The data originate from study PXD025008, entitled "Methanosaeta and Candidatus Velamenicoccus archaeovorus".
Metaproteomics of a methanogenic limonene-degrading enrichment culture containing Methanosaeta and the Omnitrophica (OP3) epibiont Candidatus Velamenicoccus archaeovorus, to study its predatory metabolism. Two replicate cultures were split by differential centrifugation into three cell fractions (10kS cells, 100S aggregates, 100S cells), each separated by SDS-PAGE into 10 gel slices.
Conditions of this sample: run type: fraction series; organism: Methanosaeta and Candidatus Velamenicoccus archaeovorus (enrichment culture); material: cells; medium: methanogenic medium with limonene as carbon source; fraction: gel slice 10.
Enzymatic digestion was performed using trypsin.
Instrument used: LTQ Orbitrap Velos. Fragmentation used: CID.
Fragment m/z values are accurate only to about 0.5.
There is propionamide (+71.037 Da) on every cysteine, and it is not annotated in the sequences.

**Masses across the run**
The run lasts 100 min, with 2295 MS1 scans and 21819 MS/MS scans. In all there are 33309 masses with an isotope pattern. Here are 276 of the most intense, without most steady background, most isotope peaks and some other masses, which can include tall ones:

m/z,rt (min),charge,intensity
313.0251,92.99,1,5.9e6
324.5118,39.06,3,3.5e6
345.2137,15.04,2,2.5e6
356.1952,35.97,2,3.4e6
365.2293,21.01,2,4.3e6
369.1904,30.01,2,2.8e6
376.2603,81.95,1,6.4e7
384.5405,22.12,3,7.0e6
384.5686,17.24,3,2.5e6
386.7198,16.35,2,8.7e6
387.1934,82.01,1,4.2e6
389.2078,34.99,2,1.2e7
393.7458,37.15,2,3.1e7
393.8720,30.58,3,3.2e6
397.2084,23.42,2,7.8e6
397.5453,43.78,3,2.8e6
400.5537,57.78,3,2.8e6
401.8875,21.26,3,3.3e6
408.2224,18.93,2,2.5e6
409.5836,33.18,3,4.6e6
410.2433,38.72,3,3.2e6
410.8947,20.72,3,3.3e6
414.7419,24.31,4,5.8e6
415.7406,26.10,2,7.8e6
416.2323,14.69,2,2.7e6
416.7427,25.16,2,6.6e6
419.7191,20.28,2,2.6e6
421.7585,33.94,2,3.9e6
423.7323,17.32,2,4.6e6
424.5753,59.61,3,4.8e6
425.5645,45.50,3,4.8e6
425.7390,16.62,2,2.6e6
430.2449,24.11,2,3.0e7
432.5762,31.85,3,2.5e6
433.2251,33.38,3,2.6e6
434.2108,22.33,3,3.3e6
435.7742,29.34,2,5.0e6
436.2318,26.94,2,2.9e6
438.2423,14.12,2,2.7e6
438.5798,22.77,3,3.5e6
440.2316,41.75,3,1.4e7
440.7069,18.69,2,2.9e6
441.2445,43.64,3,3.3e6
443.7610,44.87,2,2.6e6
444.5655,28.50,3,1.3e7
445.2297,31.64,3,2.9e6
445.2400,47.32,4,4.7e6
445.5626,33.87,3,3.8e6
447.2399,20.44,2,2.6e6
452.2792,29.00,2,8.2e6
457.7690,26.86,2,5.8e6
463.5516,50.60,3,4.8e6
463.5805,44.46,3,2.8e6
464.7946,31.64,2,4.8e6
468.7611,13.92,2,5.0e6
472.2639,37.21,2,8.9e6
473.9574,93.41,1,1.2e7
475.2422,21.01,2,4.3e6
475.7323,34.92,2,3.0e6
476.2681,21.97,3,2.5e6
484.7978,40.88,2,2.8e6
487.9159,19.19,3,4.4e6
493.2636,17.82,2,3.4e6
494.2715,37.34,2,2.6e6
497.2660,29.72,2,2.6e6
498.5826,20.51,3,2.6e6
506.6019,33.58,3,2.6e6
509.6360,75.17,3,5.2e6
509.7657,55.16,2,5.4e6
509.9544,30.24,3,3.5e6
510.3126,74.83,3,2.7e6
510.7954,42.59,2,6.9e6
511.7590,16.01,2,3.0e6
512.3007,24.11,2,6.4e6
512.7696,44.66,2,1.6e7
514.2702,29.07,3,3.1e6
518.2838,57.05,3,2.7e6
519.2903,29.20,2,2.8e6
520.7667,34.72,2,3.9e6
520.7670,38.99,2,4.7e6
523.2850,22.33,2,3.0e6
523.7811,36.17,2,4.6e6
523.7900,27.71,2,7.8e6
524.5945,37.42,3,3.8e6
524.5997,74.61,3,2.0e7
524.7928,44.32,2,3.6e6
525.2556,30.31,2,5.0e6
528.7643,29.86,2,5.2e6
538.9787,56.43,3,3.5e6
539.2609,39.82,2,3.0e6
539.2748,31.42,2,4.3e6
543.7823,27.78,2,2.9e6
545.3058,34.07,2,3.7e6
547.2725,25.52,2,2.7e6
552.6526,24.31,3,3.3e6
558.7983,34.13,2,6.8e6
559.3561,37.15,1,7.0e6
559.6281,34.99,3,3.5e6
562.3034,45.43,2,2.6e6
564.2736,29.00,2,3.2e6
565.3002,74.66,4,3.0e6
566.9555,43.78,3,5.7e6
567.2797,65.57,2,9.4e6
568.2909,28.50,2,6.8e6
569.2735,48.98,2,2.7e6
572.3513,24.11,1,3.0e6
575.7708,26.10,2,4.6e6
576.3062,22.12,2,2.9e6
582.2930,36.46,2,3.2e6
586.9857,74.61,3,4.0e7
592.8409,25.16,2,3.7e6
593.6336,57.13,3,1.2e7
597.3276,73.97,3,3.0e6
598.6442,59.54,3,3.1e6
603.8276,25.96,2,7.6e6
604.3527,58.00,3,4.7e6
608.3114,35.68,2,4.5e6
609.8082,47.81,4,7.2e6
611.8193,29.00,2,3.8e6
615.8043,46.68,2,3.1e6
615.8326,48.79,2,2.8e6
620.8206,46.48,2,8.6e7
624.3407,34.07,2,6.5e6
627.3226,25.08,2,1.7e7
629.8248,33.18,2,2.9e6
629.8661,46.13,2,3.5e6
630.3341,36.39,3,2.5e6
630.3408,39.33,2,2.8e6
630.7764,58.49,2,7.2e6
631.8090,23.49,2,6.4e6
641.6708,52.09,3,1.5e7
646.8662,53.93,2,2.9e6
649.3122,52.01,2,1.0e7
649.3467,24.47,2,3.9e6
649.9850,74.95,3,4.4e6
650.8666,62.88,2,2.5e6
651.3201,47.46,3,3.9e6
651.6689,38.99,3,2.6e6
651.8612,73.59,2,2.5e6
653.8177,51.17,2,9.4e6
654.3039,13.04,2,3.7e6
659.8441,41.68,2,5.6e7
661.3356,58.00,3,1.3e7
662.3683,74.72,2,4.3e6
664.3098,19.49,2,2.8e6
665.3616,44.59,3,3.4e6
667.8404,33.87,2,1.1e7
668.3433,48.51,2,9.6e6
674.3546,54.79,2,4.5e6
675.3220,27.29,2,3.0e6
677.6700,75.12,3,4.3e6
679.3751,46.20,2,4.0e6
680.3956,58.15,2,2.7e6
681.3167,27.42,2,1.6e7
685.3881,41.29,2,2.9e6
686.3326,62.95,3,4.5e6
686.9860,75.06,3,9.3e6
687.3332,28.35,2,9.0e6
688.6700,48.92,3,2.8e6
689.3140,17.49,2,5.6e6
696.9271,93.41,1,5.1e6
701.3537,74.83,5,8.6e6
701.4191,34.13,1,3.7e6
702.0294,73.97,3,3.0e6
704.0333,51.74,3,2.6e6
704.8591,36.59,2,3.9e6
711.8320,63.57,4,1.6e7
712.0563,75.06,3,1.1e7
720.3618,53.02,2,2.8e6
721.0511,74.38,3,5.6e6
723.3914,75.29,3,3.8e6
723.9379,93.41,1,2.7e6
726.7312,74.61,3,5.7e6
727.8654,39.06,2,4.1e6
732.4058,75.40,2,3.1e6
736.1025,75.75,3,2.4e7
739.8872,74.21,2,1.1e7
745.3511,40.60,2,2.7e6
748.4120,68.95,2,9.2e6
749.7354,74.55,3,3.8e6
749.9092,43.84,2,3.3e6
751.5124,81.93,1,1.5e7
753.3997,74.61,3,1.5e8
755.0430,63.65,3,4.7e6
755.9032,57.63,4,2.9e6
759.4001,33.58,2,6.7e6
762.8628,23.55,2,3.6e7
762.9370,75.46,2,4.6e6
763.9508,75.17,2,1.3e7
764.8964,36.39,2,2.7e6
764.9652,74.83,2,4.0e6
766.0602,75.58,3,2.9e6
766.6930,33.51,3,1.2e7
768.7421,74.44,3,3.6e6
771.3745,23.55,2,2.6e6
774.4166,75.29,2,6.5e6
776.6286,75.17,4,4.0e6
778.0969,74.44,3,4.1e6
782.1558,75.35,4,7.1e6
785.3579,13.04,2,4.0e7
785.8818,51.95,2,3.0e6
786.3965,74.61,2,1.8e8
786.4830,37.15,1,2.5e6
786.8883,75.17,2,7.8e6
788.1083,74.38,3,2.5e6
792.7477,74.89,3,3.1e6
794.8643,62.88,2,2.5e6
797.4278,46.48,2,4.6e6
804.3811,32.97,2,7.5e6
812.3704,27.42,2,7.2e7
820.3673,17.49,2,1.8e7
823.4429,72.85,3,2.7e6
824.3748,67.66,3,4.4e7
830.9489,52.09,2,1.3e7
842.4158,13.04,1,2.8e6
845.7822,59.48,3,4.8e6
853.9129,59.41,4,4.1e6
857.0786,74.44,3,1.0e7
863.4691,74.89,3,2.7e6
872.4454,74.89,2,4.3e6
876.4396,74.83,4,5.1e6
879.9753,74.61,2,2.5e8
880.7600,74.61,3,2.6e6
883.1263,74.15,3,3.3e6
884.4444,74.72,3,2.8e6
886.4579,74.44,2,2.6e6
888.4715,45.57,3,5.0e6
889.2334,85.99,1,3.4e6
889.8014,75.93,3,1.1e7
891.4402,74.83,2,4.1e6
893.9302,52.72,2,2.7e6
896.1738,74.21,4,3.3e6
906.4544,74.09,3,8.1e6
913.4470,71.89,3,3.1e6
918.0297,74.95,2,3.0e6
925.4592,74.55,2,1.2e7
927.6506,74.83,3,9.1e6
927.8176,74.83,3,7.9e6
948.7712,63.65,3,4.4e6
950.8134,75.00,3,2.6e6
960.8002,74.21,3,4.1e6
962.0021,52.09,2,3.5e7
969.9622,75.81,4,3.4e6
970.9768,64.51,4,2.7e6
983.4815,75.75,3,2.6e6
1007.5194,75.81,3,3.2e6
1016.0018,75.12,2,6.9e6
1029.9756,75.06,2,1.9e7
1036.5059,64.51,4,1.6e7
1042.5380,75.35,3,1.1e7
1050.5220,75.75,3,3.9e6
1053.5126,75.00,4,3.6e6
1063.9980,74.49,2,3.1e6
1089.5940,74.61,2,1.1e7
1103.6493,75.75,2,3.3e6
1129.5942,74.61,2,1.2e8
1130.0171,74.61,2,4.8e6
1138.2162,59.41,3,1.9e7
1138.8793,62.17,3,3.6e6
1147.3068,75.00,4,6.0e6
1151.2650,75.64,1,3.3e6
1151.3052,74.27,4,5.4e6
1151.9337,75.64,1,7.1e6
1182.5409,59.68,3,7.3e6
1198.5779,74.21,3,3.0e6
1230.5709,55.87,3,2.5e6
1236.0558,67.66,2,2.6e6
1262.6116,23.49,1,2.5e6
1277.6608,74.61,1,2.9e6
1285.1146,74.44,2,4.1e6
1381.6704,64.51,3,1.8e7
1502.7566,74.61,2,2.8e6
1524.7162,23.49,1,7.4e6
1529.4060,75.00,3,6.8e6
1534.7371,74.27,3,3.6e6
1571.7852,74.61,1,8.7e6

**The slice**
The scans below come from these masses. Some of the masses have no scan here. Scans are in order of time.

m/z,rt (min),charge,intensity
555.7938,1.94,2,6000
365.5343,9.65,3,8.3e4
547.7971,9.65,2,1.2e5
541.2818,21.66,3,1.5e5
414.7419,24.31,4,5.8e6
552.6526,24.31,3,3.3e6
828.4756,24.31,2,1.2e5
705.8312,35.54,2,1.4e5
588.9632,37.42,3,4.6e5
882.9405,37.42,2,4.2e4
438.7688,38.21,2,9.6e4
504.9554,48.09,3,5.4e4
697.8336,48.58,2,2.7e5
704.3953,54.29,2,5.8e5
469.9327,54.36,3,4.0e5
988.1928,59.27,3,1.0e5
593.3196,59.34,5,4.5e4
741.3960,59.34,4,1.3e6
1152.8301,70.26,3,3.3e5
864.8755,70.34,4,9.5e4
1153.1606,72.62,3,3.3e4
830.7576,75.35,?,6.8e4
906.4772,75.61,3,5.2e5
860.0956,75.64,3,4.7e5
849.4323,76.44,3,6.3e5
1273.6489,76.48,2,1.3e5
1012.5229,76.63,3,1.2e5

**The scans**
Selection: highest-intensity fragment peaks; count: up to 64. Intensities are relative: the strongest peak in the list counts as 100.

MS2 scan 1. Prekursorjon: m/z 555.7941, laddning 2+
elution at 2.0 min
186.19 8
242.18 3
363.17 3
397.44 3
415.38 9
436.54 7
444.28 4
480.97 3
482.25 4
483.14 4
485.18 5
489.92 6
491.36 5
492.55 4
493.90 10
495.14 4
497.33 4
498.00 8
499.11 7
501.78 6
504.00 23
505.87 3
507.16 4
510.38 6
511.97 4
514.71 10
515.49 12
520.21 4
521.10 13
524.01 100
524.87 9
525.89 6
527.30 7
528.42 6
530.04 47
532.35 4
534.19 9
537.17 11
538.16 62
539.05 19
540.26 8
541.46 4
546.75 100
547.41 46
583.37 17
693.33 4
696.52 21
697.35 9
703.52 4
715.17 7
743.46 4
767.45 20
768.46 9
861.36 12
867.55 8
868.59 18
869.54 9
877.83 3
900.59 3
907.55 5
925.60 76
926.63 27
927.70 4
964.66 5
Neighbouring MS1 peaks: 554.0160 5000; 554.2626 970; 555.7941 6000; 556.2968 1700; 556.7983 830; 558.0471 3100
Fragment annotation: 583.37 (y5), 696.52 (y6), 767.45 (y7), 868.59 (y8), 925.60 (y9), 186.19 (b2), 415.38 (b5), 528.42 (b6), 964.66 (b10), 907.55 (y9-H2O), 397.44 (b5-H2O), 510.38 (b6-H2O), 546.75 (precursor-H2O++), 697.35 (y6 iso1), 768.46 (y7 iso1), 869.54 (y8 iso1), 926.63 (y9 iso1)
Suggested sequence: GKGTAIM(ox)TTSK
Reliability: almost certain, 99%

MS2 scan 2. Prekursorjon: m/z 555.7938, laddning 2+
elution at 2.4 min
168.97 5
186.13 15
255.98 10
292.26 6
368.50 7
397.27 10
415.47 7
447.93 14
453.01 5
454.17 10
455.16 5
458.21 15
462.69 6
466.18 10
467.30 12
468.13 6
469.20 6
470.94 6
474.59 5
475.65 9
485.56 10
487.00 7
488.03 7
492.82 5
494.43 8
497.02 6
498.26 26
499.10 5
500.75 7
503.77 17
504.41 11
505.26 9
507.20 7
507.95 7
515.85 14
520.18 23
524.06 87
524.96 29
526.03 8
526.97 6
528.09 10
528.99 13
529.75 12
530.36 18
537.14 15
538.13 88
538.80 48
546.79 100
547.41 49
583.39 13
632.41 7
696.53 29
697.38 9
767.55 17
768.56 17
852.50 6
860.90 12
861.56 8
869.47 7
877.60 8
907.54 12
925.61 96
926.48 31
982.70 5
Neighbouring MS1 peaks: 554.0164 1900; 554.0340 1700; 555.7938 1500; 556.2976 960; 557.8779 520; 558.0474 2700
Same precursor as scan 1 and at about the same time. Shared peaks include scan 1's b2, b5, y5, y6, y7 and y9.
Fragment annotation: 583.39 (y5), 292.26 (y5++), 696.53 (y6), 767.55 (y7), 925.61 (y9), 186.13 (b2), 415.47 (b5), 877.60 (b9), 907.54 (y9-H2O), 397.27 (b5-H2O), 546.79 (precursor-H2O++), 697.38 (y6 iso1), 926.48 (y9 iso1)
Suggested sequence: GKGTAIM(ox)TTSK
Reliability: highly likely, 95%

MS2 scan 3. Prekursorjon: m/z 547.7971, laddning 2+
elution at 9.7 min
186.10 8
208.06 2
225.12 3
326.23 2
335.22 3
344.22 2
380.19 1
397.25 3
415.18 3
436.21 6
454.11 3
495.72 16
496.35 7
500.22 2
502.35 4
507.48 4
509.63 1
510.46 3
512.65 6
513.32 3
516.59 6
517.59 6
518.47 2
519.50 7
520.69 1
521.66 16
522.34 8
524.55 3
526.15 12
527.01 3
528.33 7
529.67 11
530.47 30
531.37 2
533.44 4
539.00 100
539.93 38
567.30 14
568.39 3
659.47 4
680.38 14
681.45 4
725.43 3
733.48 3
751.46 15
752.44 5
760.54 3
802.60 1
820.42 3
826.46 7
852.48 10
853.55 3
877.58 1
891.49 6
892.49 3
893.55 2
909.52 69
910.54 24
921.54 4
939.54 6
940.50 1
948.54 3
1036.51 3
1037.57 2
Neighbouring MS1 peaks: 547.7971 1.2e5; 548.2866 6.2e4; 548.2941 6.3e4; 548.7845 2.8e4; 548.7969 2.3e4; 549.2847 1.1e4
Compared with scan 2, this peptide measures about 15.99 Da lighter. Shared peaks include scan 2's b2 and b5. Moved by the same mass: that scan's y5 to 567.30, y6 to 680.38, y7 to 751.46, y9 to 909.52.
Fragment annotation: 335.22 (y3), 436.21 (y4), 567.30 (y5), 680.38 (y6), 751.46 (y7), 852.48 (y8), 909.52 (y9), 519.50 (y10++), 186.10 (b2), 344.22 (b4), 415.18 (b5), 528.33 (b6), 659.47 (b7), 760.54 (b8), 948.54 (b10), 733.48 (y7-H2O), 891.49 (y9-H2O), 225.12 (b3-H2O), 326.23 (b4-H2O), 397.25 (b5-H2O), 539.00 (precursor-H2O++), 568.39 (y5 iso1), 681.45 (y6 iso1), 752.44 (y7 iso1), 853.55 (y8 iso1), 910.54 (y9 iso1)
Suggested sequence: GKGTAIMTTSK
Reliability: almost certain, 99%

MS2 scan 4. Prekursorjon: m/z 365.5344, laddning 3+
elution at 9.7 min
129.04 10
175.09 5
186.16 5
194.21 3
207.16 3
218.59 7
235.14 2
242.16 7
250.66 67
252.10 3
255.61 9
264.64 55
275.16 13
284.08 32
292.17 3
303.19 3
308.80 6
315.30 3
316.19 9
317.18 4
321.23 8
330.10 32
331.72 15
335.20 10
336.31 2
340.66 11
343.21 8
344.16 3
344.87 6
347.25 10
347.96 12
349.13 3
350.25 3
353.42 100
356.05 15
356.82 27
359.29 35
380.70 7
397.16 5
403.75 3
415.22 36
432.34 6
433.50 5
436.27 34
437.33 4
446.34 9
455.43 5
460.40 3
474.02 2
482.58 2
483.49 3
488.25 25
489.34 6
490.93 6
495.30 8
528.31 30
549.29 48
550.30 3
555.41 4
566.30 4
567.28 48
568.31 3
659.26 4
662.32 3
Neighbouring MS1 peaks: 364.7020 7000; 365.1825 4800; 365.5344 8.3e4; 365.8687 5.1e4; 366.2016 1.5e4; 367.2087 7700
The same neutral mass as scan 3, at another charge and at about the same time. The peaks in common include scan 3's b2, b5, b6, b7, y3, y4 and y5.
Fragment annotation: 335.20 (y3), 436.27 (y4), 567.28 (y5), 284.08 (y5++), 340.66 (y6++), 186.16 (b2), 415.22 (b5), 528.31 (b6), 264.64 (b6++), 659.26 (b7), 330.10 (b7++), 380.70 (b8++), 129.04 (y1-H2O), 275.16 (y5-H2O++), 331.72 (y6-H2O++), 446.34 (y9-H2O++), 255.61 (b6-H2O++), 321.23 (b7-H2O++), 316.19 (a4), 437.33 (y4 iso1), 568.31 (y5 iso1)
Suggested sequence: GKGTAIMTTSK
Reliability: almost certain, 99%

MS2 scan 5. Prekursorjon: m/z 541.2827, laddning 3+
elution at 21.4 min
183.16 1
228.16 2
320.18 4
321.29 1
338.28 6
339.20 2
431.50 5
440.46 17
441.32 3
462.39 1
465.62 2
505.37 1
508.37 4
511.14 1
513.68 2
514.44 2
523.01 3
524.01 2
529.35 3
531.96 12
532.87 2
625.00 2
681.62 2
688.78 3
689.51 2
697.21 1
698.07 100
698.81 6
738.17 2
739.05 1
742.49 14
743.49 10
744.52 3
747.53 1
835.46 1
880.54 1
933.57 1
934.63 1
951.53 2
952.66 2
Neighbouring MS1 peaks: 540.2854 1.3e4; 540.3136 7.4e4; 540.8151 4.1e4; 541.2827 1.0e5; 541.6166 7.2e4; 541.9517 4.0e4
Fragment annotation: 338.28 (y5++), 698.07 (y11++), 508.37 (y12+++), 531.96 (b9++), 688.78 (y11-H2O++)
Suggested sequence: VKPNIEEHDYHIK
Reliability: highly likely, 85%

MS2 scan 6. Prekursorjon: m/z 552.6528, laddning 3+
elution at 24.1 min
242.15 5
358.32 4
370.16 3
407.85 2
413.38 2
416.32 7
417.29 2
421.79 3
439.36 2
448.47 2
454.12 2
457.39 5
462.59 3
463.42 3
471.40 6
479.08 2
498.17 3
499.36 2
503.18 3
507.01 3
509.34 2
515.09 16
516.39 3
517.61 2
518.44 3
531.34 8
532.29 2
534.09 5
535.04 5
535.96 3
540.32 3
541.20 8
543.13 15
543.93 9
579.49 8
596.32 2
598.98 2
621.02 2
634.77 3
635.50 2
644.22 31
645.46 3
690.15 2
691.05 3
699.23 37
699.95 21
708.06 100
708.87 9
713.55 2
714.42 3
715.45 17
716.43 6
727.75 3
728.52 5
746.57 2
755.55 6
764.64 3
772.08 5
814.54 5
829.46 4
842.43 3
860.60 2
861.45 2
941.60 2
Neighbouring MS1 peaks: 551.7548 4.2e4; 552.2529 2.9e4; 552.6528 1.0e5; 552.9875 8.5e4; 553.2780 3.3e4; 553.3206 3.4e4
Fragment annotation: 416.32 (y3), 531.34 (y4), 715.45 (y6), 814.54 (y7), 407.85 (y7++), 579.49 (y10++), 708.06 (y12++), 772.08 (y13++), 515.09 (y13+++), 242.15 (b2), 370.16 (b3), 714.42 (b6), 842.43 (b7), 421.79 (b7++), 941.60 (b8), 755.55 (b13++), 644.22 (y11++ or y5), 417.29 (y3 iso1), 532.29 (y4 iso1), 716.43 (y6 iso1)
Suggested sequence: LKQESQQVALDLRK
Reliability: almost certain, 99%

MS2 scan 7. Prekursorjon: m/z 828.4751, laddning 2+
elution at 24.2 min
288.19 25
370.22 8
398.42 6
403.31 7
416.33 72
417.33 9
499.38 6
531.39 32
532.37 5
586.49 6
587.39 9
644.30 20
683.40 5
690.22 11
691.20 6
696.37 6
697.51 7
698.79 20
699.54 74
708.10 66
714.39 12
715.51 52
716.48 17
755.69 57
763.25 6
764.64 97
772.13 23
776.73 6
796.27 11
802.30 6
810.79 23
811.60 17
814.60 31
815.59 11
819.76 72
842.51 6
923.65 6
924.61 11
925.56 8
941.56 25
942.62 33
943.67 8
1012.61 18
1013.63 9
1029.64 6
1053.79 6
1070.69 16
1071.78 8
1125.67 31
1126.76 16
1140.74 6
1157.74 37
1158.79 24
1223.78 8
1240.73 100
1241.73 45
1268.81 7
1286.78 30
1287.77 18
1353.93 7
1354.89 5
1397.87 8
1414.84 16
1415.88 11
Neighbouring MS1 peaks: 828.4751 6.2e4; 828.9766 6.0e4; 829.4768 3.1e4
The same neutral mass as scan 6, at another charge and at about the same time. Shared peaks include scan 6's b8, b13++, y3, y4, y6, y7, y12++ and y13++.
Fragment annotation: 416.33 (y3), 531.39 (y4), 715.51 (y6), 814.60 (y7), 942.62 (y8), 1070.69 (y9), 1157.74 (y10), 1286.78 (y11), 1414.84 (y12), 708.10 (y12++), 772.13 (y13++), 370.22 (b3), 499.38 (b4), 586.49 (b5), 714.39 (b6), 842.51 (b7), 941.56 (b8), 1012.61 (b9), 1125.67 (b10), 1240.73 (b11), 1353.93 (b12), 755.69 (b13++), 398.42 (y3-H2O), 1053.79 (y9-NH3), 1140.74 (y10-NH3), 1268.81 (y11-H2O), 1397.87 (y12-NH3), 696.37 (b6-H2O), 923.65 (b8-H2O), 1223.78 (b11-NH3), 644.30 (y5 or y11++), 924.61 (y8-H2O or b8-NH3), 819.76 (precursor-H2O++), 417.33 (y3 iso1), 532.37 (y4 iso1), 716.48 (y6 iso1), 815.59 (y7 iso1), 943.67 (y8 iso1), 1013.63 (b9 iso1), 1071.78 (y9 iso1), 1126.76 (b10 iso1), 1158.79 (y10 iso1), 1241.73 (b11 iso1), 1287.77 (y11 iso1), 1354.89 (b12 iso1), 1415.88 (y12 iso1)
Suggested sequence: LKQESQQVALDLRK
Reliability: almost certain, 99%

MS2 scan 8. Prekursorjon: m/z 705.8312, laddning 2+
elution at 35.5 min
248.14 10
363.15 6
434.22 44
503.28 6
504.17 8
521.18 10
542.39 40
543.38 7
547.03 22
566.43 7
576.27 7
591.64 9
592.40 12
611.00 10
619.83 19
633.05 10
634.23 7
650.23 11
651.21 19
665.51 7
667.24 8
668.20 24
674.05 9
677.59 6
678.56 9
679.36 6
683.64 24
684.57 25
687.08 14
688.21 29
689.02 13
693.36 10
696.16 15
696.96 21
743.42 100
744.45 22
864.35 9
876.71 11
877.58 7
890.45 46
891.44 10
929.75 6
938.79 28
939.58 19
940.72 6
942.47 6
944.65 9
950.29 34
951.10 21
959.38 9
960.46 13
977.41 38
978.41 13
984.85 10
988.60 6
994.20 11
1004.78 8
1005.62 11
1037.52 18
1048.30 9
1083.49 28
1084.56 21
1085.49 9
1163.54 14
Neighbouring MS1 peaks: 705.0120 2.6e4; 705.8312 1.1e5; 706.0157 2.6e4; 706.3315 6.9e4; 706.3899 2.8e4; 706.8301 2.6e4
Fragment annotation: 248.14 (y2), 363.15 (y3), 434.22 (y4), 743.42 (y7), 890.45 (y8), 1037.52 (y9), 576.27 (y10++), 619.83 (y11++), 677.59 (y12++), 521.18 (b5), 668.20 (b6), 864.35 (b8), 977.41 (b9), 1163.54 (b11), 503.28 (b5-H2O), 504.17 (b5-NH3), 650.23 (b6-H2O), 651.21 (b6-NH3), 959.38 (b9-H2O), 960.46 (b9-NH3), 696.96 (precursor-H2O++), 744.45 (y7 iso1), 891.44 (y8 iso1), 978.41 (b9 iso1)
Suggested sequence: GDSNFM(ox)PVIADTK
Reliability: almost certain, 99%

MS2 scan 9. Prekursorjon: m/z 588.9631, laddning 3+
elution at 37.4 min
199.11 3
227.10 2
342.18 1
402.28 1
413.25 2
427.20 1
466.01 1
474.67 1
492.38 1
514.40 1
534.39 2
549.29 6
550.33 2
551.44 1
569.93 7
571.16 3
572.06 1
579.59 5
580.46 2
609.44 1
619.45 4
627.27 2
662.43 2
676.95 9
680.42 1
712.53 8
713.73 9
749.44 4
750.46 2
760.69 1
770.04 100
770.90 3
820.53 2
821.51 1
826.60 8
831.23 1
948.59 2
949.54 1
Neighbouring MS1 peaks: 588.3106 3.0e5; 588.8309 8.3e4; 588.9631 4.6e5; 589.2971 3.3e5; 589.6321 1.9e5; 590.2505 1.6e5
Fragment annotation: 569.93 (y10++), 619.45 (y11++), 676.95 (y12++), 712.53 (y13++), 770.04 (y14++), 826.60 (y15++), 227.10 (b2), 413.25 (b4), 199.11 (a2)
Suggested sequence: LLDADVAAYQSKDEAR
Reliability: almost certain, 99%

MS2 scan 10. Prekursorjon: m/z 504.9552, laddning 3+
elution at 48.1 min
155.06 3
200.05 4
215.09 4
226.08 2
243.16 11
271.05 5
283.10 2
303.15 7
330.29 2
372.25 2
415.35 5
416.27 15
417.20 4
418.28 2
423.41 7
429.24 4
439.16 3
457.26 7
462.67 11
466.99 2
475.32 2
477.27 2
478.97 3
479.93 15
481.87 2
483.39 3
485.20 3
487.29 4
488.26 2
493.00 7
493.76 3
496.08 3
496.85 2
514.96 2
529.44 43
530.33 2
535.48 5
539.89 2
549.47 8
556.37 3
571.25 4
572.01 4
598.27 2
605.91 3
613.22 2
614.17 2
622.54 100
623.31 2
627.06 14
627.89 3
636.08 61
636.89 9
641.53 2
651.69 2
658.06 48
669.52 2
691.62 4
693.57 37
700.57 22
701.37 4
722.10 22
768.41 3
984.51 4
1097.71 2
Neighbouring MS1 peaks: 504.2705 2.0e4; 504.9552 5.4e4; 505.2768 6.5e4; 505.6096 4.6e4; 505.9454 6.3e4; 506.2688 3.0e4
Fragment annotation: 303.15 (y3), 416.27 (y4), 529.44 (y5), 514.96 (y9++), 636.08 (y11++), 700.57 (y12++), 243.16 (b2), 485.20 (b4), 984.51 (b8), 493.00 (b8++), 1097.71 (b9), 549.47 (b9++), 605.91 (b10++), 627.06 (y11-H2O++), 215.09 (a2), 417.20 (y4 iso1), 530.33 (y5 iso1)
Suggested sequence: IEELKGQWIIGAR
Reliability: almost certain, 99%

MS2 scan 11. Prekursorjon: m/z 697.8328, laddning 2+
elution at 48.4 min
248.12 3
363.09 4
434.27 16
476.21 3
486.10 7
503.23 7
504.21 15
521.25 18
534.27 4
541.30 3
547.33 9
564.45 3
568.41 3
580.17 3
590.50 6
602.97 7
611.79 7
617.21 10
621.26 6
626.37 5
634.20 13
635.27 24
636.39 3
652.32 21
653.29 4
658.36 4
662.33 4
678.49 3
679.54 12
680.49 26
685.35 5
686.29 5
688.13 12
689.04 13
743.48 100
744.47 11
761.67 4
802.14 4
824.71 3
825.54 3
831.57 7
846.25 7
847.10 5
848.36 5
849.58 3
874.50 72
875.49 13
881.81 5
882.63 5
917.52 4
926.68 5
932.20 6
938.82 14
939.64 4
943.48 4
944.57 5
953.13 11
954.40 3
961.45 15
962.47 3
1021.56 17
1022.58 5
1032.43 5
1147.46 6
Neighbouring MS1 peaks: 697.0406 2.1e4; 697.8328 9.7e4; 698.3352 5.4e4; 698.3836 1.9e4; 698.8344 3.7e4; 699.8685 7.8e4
Relative to scan 8, this peptide measures about 16.00 Da lighter. The peaks in common include that scan's b5, y2, y4 and y7. Moved by the same mass: that scan's b6 to 652.32, b8 to 848.36, b9 to 961.45, b11 to 1147.46, y8 to 874.50.
Fragment annotation: 248.12 (y2), 434.27 (y4), 547.33 (y5), 743.48 (y7), 874.50 (y8), 1021.56 (y9), 568.41 (y10++), 521.25 (b5), 652.32 (b6), 848.36 (b8), 961.45 (b9), 1032.43 (b10), 1147.46 (b11), 503.23 (b5-H2O), 504.21 (b5-NH3), 634.20 (b6-H2O), 635.27 (b6-NH3), 943.48 (b9-H2O), 689.04 (precursor-H2O++), 636.39 (b6-NH3 iso1), 653.29 (b6 iso1), 744.47 (y7 iso1), 875.49 (y8 iso1), 962.47 (b9 iso1), 1022.58 (y9 iso1)
Suggested sequence: GDSNFMPVIADTK
Reliability: almost certain, 99%

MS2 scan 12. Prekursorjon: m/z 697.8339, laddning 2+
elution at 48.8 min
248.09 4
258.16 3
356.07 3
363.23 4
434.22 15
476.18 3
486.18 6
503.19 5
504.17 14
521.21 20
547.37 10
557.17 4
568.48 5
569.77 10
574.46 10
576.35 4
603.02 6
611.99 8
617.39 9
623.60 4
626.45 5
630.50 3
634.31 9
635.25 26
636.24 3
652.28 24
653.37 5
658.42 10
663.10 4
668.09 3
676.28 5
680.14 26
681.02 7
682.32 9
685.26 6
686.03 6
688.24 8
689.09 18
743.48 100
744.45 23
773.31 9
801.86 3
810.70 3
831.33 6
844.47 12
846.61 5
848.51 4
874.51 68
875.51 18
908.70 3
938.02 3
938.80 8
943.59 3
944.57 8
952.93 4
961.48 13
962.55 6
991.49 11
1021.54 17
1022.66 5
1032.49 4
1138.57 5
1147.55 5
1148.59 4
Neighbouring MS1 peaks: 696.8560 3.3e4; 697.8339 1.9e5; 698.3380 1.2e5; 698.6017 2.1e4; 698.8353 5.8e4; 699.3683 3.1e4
The same precursor as scan 11 and at about the same time. Recurring here: scan 11's b11, y2, y4, y5, y7, y8, y9 and y10++.
Fragment annotation: 248.09 (y2), 363.23 (y3), 434.22 (y4), 547.37 (y5), 743.48 (y7), 874.51 (y8), 1021.54 (y9), 568.48 (y10++), 611.99 (y11++), 521.21 (b5), 652.28 (b6), 848.51 (b8), 961.48 (b9), 1032.49 (b10), 1147.55 (b11), 356.07 (b4-H2O), 503.19 (b5-H2O), 504.17 (b5-NH3), 634.31 (b6-H2O), 635.25 (b6-NH3), 831.33 (b8-NH3), 943.59 (b9-H2O), 689.09 (precursor-H2O++), 636.24 (b6-NH3 iso1), 653.37 (b6 iso1), 744.45 (y7 iso1), 875.51 (y8 iso1), 962.55 (b9 iso1), 1022.66 (y9 iso1), 1148.59 (b11 iso1)
Suggested sequence: GDSNFMPVIADTK
Reliability: almost certain, 99%

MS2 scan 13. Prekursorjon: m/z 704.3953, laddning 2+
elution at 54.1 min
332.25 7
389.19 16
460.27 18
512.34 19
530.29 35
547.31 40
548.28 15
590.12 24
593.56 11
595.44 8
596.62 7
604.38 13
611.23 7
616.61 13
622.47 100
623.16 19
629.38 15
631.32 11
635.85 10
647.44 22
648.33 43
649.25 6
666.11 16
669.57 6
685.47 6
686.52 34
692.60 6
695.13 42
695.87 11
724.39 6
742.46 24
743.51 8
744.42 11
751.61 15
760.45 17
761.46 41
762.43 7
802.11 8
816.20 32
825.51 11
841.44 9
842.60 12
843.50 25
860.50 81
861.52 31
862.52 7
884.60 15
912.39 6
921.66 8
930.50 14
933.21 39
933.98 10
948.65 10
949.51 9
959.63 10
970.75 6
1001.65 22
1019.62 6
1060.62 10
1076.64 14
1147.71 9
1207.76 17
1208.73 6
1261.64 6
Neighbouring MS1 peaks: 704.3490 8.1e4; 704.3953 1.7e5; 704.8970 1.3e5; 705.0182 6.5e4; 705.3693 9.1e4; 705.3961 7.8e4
Fragment annotation: 332.25 (y3), 389.19 (y4), 460.27 (y5), 547.31 (y6), 648.33 (y7), 761.46 (y8), 860.50 (y9), 959.63 (y10), 1060.62 (y11), 1207.76 (y12), 604.38 (y12++), 548.28 (b5), 647.44 (b6), 760.45 (b7), 948.65 (b9), 1019.62 (b10), 1076.64 (b11), 1147.71 (b12), 1261.64 (b13), 631.32 (y7-NH3), 744.42 (y8-NH3), 595.44 (y12-H2O++), 530.29 (b5-H2O), 629.38 (b6-H2O), 742.46 (b7-H2O), 930.50 (b9-H2O), 1001.65 (b10-H2O), 843.50 (b8-H2O or y9-NH3), 695.13 (precursor-H2O++), 649.25 (y7 iso1), 762.43 (y8 iso1), 1208.73 (y12 iso1)
Suggested sequence: TVFTVVLTSAGANK
Reliability: almost certain, 99%

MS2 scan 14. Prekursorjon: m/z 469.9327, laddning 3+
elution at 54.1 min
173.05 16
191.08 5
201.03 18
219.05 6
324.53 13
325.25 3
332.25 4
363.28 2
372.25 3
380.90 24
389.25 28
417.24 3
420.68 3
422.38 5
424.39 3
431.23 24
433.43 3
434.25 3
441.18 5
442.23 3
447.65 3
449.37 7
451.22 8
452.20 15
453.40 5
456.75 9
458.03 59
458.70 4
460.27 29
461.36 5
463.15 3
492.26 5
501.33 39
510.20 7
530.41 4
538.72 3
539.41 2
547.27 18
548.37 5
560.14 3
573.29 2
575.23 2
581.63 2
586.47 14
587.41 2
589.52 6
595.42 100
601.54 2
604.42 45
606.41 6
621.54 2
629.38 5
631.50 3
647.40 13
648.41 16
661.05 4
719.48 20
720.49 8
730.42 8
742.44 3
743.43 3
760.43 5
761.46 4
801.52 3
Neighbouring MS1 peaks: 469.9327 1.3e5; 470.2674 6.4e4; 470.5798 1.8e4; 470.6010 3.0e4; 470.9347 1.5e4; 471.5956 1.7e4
The same neutral mass as scan 13, in a different charge state and at about the same time. Shared peaks include scan 13's b6, b7, y3, y4, y5, y6, y7 and y12++.
Fragment annotation: 332.25 (y3), 389.25 (y4), 460.27 (y5), 547.27 (y6), 648.41 (y7), 604.42 (y12++), 201.03 (b2), 647.40 (b6), 760.43 (b7), 380.90 (b7++), 595.42 (y12-H2O++), 629.38 (b6-H2O), 501.33 (b10-H2O++), 173.05 (a2), 324.53 (y7++ or b6++), 461.36 (y5 iso1)
Suggested sequence: TVFTVVLTSAGANK
Reliability: almost certain, 99%

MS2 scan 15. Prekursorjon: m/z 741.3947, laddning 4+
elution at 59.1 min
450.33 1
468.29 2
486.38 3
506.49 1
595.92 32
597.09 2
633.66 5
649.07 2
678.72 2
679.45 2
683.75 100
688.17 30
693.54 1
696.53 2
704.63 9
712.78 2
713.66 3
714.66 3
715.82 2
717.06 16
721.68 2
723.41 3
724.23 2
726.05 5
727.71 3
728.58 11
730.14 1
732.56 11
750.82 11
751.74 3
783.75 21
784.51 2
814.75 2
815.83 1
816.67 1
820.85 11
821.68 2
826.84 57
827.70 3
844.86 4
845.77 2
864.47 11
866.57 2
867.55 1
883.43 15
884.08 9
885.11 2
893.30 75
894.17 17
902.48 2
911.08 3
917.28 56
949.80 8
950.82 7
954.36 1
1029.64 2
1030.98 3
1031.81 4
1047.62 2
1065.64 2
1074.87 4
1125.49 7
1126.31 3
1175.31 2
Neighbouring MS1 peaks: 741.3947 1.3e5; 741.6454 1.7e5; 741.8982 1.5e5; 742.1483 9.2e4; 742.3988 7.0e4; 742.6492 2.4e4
Fragment annotation: 893.30 (y16++), 595.92 (y16+++), 949.80 (y17++), 1030.98 (y18++), 688.17 (y18+++), 717.06 (y19+++), 783.75 (y21+++), 864.47 (y23+++), 883.43 (y24+++), 917.28 (y25+++), 1065.64 (b10), 884.08 (y16-H2O++), 1047.62 (b10-H2O), 750.82 (b15-H2O++ or y20+++), 826.84 (y22+++ or b23+++)
Suggested sequence: LTTGIEVTSYIPGEGHNLQEHSIVLVR
Reliability: almost certain, 99%

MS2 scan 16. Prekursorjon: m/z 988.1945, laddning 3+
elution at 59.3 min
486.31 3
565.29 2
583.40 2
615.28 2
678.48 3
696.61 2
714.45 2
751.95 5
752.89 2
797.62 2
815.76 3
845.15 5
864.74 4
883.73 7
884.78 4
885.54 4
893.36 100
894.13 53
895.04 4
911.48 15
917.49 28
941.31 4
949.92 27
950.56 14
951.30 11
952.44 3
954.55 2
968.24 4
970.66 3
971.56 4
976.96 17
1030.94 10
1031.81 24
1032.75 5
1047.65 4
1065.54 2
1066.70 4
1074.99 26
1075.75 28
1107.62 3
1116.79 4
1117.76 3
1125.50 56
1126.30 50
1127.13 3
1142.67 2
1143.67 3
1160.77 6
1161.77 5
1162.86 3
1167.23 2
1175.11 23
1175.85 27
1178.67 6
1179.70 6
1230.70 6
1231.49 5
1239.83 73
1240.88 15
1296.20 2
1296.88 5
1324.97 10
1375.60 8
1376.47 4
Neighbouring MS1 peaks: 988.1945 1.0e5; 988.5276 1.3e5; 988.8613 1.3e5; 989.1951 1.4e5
Same neutral mass as scan 15, in a different charge state and at about the same time. Shared peaks include that scan's b10, y16++, y17++ and y18++.
Fragment annotation: 893.36 (y16++), 949.92 (y17++), 1030.94 (y18++), 1074.99 (y19++), 1125.50 (y20++), 1175.11 (y21++), 950.56 (y26+++), 615.28 (b6), 714.45 (b7), 1065.54 (b10), 1178.67 (b11), 1179.70 (b11 iso1)
Suggested sequence: LTTGIEVTSYIPGEGHNLQEHSIVLVR
Reliability: highly likely, 90%

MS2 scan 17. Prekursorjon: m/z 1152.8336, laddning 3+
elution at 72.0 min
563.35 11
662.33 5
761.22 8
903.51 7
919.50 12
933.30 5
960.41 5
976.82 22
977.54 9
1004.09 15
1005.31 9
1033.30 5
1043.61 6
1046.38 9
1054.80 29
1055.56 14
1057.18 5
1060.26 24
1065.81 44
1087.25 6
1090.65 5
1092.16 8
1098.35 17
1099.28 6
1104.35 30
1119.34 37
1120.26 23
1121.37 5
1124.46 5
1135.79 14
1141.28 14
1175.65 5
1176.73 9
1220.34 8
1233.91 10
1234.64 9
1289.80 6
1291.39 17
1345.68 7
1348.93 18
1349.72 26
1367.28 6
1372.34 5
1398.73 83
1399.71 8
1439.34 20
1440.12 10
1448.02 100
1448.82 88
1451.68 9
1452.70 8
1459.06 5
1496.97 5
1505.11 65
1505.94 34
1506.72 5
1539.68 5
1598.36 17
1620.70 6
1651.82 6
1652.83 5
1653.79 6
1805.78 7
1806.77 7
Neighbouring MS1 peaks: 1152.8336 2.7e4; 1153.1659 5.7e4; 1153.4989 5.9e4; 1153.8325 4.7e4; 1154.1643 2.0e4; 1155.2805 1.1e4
Fragment annotation: 563.35 (y4), 662.33 (y5), 1349.72 (y12), 1620.70 (y15), 1805.78 (y17), 903.51 (y17++), 960.41 (y18++), 1175.65 (b11), 1451.68 (b13), 1651.82 (b15), 976.82 (b18++), 1054.80 (b20++), 1119.34 (b21++), 1233.91 (b24++), 1291.39 (b25++), 1348.93 (b26++), 1448.02 (b28++), 1505.11 (b29++), 1065.81 (b30+++), 1043.61 (b10-NH3), 761.22 (y6 or b14-H2O++), 1452.70 (b13 iso1), 1652.83 (b15 iso1), 1806.77 (y17 iso1)
Suggested sequence: YPGEHNAGSFDLYSLGKDGVEGGDDDVVNWDE
Reliability: almost certain, 99%

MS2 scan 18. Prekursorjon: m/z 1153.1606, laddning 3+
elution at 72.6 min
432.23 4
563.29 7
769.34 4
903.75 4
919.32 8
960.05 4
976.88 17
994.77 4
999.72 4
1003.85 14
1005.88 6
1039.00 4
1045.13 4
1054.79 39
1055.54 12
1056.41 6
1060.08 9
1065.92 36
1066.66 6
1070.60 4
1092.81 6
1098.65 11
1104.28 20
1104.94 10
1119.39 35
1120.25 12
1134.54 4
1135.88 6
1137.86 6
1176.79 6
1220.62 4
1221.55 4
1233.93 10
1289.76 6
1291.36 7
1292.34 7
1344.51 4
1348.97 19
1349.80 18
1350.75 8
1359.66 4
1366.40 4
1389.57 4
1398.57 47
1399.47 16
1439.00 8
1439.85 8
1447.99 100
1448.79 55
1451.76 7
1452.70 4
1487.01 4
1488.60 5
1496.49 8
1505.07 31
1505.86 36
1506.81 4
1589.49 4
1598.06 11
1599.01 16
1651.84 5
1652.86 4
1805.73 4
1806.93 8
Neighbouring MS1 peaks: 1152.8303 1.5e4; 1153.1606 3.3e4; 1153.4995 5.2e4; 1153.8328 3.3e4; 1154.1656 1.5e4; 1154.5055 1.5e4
Against scan 17, this peptide measures about 0.98 Da heavier. The peaks in common include scan 17's b21++, b24++, b26++, b28++, b29++, b30+++, y4 and y17++.
Fragment annotation: 563.29 (y4), 1220.62 (y11), 1505.86 (y14), 903.75 (y17++), 1003.85 (y19++), 1289.76 (b12), 919.32 (b17++), 976.88 (b18++), 1005.88 (b19++), 1054.79 (b20++), 1119.39 (b21++), 1233.93 (b24++), 1348.97 (b26++), 1398.57 (b27++), 1447.99 (b28++), 1505.07 (b29++), 1065.92 (b30+++), 1104.28 (b31+++), 994.77 (y19-H2O++), 1496.49 (b29-H2O++), 1589.49 (b30-H2O++), 1221.55 (y11 iso1), 1506.81 (y14 iso1)
Suggested sequence: YPGEHN(deam)AGSFDLYSLGKDGVEGGDDDVVNWDE
Reliability: more likely than not, 75%

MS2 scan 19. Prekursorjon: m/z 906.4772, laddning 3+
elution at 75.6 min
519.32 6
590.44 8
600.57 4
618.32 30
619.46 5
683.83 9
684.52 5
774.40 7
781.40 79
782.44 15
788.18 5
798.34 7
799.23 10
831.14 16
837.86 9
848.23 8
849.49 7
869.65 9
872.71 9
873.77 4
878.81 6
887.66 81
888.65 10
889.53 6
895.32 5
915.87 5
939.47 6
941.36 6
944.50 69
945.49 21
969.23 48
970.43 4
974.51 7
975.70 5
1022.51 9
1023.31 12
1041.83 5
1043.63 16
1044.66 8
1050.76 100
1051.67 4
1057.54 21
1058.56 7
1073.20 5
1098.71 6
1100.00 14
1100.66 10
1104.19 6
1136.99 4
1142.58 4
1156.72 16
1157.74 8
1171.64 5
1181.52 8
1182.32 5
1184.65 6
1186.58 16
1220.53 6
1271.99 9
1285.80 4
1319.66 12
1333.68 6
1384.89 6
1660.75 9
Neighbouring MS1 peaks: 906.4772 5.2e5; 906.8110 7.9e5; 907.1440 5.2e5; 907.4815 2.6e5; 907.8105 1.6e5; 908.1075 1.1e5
Fragment annotation: 781.40 (y7), 944.50 (y8), 1057.54 (y9), 1186.58 (y10), 1333.68 (y11), 872.71 (y15++), 1050.76 (y19++), 1100.00 (y20++), 1181.52 (y21++), 519.32 (b4), 618.32 (b5), 974.51 (b9), 1184.65 (b11), 1384.89 (b13), 1660.75 (b15), 831.14 (b15++), 887.66 (b16++), 969.23 (b17++), 1285.80 (y23-H2O++), 683.83 (b13-H2O++), 1043.63 (a10), 1156.72 (a11), 619.46 (b5 iso1), 782.44 (y7 iso1), 945.49 (y8 iso1), 975.70 (b9 iso1), 1058.56 (y9 iso1)
Suggested sequence: ELLYVPTASPISIFEIYPSGYVMK
Reliability: almost certain, 99%

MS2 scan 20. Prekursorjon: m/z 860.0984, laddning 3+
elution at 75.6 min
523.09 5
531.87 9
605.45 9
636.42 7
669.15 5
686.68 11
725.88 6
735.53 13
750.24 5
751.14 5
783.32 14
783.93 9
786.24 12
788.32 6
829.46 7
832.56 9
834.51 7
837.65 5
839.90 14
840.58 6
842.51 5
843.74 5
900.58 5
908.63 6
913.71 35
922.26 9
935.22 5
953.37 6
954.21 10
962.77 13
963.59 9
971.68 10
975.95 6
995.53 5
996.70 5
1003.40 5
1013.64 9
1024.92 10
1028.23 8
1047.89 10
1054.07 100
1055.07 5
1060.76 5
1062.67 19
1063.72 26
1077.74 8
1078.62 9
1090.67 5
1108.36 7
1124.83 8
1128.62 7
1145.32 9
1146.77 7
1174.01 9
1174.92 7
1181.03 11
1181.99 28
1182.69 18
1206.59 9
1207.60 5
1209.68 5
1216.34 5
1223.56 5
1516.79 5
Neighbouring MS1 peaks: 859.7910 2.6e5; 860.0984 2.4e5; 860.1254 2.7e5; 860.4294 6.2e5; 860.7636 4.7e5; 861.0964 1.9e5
Fragment annotation: 908.63 (y8), 1062.67 (y10), 531.87 (y10++), 1209.68 (y11), 605.45 (y11++), 725.88 (y13++), 783.32 (y14++), 839.90 (y15++), 913.71 (y16++), 1181.99 (y21++), 1013.64 (b9), 1128.62 (b10), 1516.79 (b13), 954.21 (y17-H2O++), 636.42 (b6-H2O), 735.53 (b7-H2O)
Suggested sequence: NTPLDIVFLDIQM(ox)PGM(ox)DGMAVLR
Reliability: about even, 45%
Other contenders: NTPLDIVFLDIQM(ox)PGMDGM(ox)AVLR [about even, 40%]
The peaks do not settle the modification site.

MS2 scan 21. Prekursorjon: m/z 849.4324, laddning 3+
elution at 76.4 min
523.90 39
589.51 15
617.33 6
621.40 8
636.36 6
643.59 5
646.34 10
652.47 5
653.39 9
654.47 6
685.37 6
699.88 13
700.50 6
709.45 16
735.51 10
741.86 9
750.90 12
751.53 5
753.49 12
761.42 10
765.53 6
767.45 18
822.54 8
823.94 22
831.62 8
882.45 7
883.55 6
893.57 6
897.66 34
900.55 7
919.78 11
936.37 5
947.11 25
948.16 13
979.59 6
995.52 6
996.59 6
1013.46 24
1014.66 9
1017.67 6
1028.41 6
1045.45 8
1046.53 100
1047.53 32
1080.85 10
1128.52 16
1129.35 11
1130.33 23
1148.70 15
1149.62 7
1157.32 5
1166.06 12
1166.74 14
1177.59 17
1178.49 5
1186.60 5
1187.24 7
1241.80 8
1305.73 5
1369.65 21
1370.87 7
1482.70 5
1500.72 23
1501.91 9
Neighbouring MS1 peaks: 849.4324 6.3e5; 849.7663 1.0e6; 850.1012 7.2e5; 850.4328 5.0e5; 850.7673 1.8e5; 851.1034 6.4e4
Fragment annotation: 646.34 (y6), 761.42 (y7), 1046.53 (y10), 523.90 (y10++), 1177.59 (y11), 1305.73 (y12), 653.39 (y12++), 767.45 (y14++), 823.94 (y15++), 897.66 (y16++), 947.11 (y17++), 1166.06 (y21++), 753.49 (b7), 900.55 (b8), 1013.46 (b9), 1128.52 (b10), 1241.80 (b11), 621.40 (b11++), 1369.65 (b12), 685.37 (b12++), 1500.72 (b13), 750.90 (b13++), 893.57 (b16++), 979.59 (b18++), 1080.85 (b20++), 1130.33 (b21++), 1186.60 (b22++), 1028.41 (y10-H2O), 636.36 (b6-H2O), 735.51 (b7-H2O), 882.45 (b8-H2O), 995.52 (b9-H2O), 996.59 (b9-NH3), 1482.70 (b13-H2O), 741.86 (b13-H2O++), 589.51 (y11++ or y5), 1014.66 (b9 iso1), 1047.53 (y10 iso1), 1129.35 (b10 iso1), 1178.49 (y11 iso1), 1501.91 (b13 iso1)
Suggested sequence: NTPLDIVFLDIQMPGMDGMAVLR
Reliability: almost certain, 99%

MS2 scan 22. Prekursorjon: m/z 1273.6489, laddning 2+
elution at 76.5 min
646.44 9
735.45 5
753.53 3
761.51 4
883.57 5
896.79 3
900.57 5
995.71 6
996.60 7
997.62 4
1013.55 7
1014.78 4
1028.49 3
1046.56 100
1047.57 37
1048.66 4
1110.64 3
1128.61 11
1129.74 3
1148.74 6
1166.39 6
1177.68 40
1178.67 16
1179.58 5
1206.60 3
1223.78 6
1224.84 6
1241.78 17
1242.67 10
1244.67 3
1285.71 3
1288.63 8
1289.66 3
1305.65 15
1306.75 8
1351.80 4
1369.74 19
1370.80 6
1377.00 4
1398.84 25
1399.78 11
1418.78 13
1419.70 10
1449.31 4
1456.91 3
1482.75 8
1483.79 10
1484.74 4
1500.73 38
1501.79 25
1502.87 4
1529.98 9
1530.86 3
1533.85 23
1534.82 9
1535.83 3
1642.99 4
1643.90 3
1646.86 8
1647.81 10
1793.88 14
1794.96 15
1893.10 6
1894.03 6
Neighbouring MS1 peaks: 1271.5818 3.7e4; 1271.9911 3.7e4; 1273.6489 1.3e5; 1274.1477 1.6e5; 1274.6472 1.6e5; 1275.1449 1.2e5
The same neutral mass as scan 21, at another charge and at about the same time. Recurring here: scan 21's b12, b13, y6, y7, y10, y11, y12 and y21++.
Fragment annotation: 646.44 (y6), 761.51 (y7), 1046.56 (y10), 1177.68 (y11), 1305.65 (y12), 1418.78 (y13), 1533.85 (y14), 1646.86 (y15), 1793.88 (y16), 1893.10 (y17), 1166.39 (y21++), 753.53 (b7), 900.57 (b8), 1013.55 (b9), 1128.61 (b10), 1241.78 (b11), 1369.74 (b12), 1500.73 (b13), 1028.49 (y10-H2O), 1288.63 (y12-NH3), 735.45 (b7-H2O), 883.57 (b8-NH3), 995.71 (b9-H2O), 996.60 (b9-NH3), 1110.64 (b10-H2O), 1223.78 (b11-H2O), 1351.80 (b12-H2O), 1482.75 (b13-H2O), 1483.79 (b13-NH3), 997.62 (b9-NH3 iso1), 1047.57 (y10 iso1), 1129.74 (b10 iso1), 1178.67 (y11 iso1), 1242.67 (b11 iso1), 1289.66 (y12-NH3 iso1), 1306.75 (y12 iso1), 1370.80 (b12 iso1), 1419.70 (y13 iso1), 1484.74 (b13-NH3 iso1), 1501.79 (b13 iso1), 1534.82 (y14 iso1), 1647.81 (y15 iso1), 1794.96 (y16 iso1), 1894.03 (y17 iso1)
Suggested sequence: NTPLDIVFLDIQMPGMDGMAVLR
Reliability: almost certain, 99%

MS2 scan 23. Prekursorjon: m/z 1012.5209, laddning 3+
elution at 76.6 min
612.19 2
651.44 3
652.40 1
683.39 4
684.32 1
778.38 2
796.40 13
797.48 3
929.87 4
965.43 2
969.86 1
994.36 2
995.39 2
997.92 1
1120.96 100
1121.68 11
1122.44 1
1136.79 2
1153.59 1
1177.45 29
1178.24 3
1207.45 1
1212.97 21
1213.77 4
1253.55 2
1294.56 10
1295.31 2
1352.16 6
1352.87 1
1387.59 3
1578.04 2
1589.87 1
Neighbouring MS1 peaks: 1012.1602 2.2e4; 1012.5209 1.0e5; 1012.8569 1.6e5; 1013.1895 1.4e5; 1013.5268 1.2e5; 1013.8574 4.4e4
Fragment annotation: 651.44 (y5), 929.87 (y17++), 965.43 (y18++), 1120.96 (y21++), 1177.45 (y22++), 1212.97 (y23++), 1294.56 (y24++), 1352.16 (y25++), 1387.59 (y26++), 612.19 (b5), 683.39 (b6), 796.40 (b7), 652.40 (y5 iso1), 684.32 (b6 iso1), 797.48 (b7 iso1)
Suggested sequence: DFADYALPLTAGGFIYLAGSDLIPELHR
Reliability: highly likely, 90%

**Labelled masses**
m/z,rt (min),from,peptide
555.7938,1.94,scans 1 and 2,GKGTAIM(ox)TTSK
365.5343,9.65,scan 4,GKGTAIMTTSK
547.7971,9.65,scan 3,GKGTAIMTTSK
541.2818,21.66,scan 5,VKPNIEEHDYHIK
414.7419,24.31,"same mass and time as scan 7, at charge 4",LKQESQQVALDLRK
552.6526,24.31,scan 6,LKQESQQVALDLRK
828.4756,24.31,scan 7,LKQESQQVALDLRK
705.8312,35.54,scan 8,GDSNFM(ox)PVIADTK
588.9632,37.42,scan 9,LLDADVAAYQSKDEAR
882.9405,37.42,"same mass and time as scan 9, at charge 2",LLDADVAAYQSKDEAR
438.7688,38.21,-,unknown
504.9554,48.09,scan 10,IEELKGQWIIGAR
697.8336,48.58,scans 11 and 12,GDSNFMPVIADTK
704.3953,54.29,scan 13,TVFTVVLTSAGANK
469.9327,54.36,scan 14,TVFTVVLTSAGANK
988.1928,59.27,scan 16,LTTGIEVTSYIPGEGHNLQEHSIVLVR
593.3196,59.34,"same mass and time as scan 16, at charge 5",LTTGIEVTSYIPGEGHNLQEHSIVLVR
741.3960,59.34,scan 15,LTTGIEVTSYIPGEGHNLQEHSIVLVR
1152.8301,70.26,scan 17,YPGEHNAGSFDLYSLGKDGVEGGDDDVVNWDE
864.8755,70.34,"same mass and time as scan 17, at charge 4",YPGEHNAGSFDLYSLGKDGVEGGDDDVVNWDE
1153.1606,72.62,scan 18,YPGEHN(deam)AGSFDLYSLGKDGVEGGDDDVVNWDE (uncertain)
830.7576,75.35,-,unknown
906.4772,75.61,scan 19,ELLYVPTASPISIFEIYPSGYVMK
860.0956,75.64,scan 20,NTPLDIVFLDIQM(ox)PGM(ox)DGMAVLR (site uncertain)
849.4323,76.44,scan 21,NTPLDIVFLDIQMPGMDGMAVLR
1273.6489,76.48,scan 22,NTPLDIVFLDIQMPGMDGMAVLR
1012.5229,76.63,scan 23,DFADYALPLTAGGFIYLAGSDLIPELHR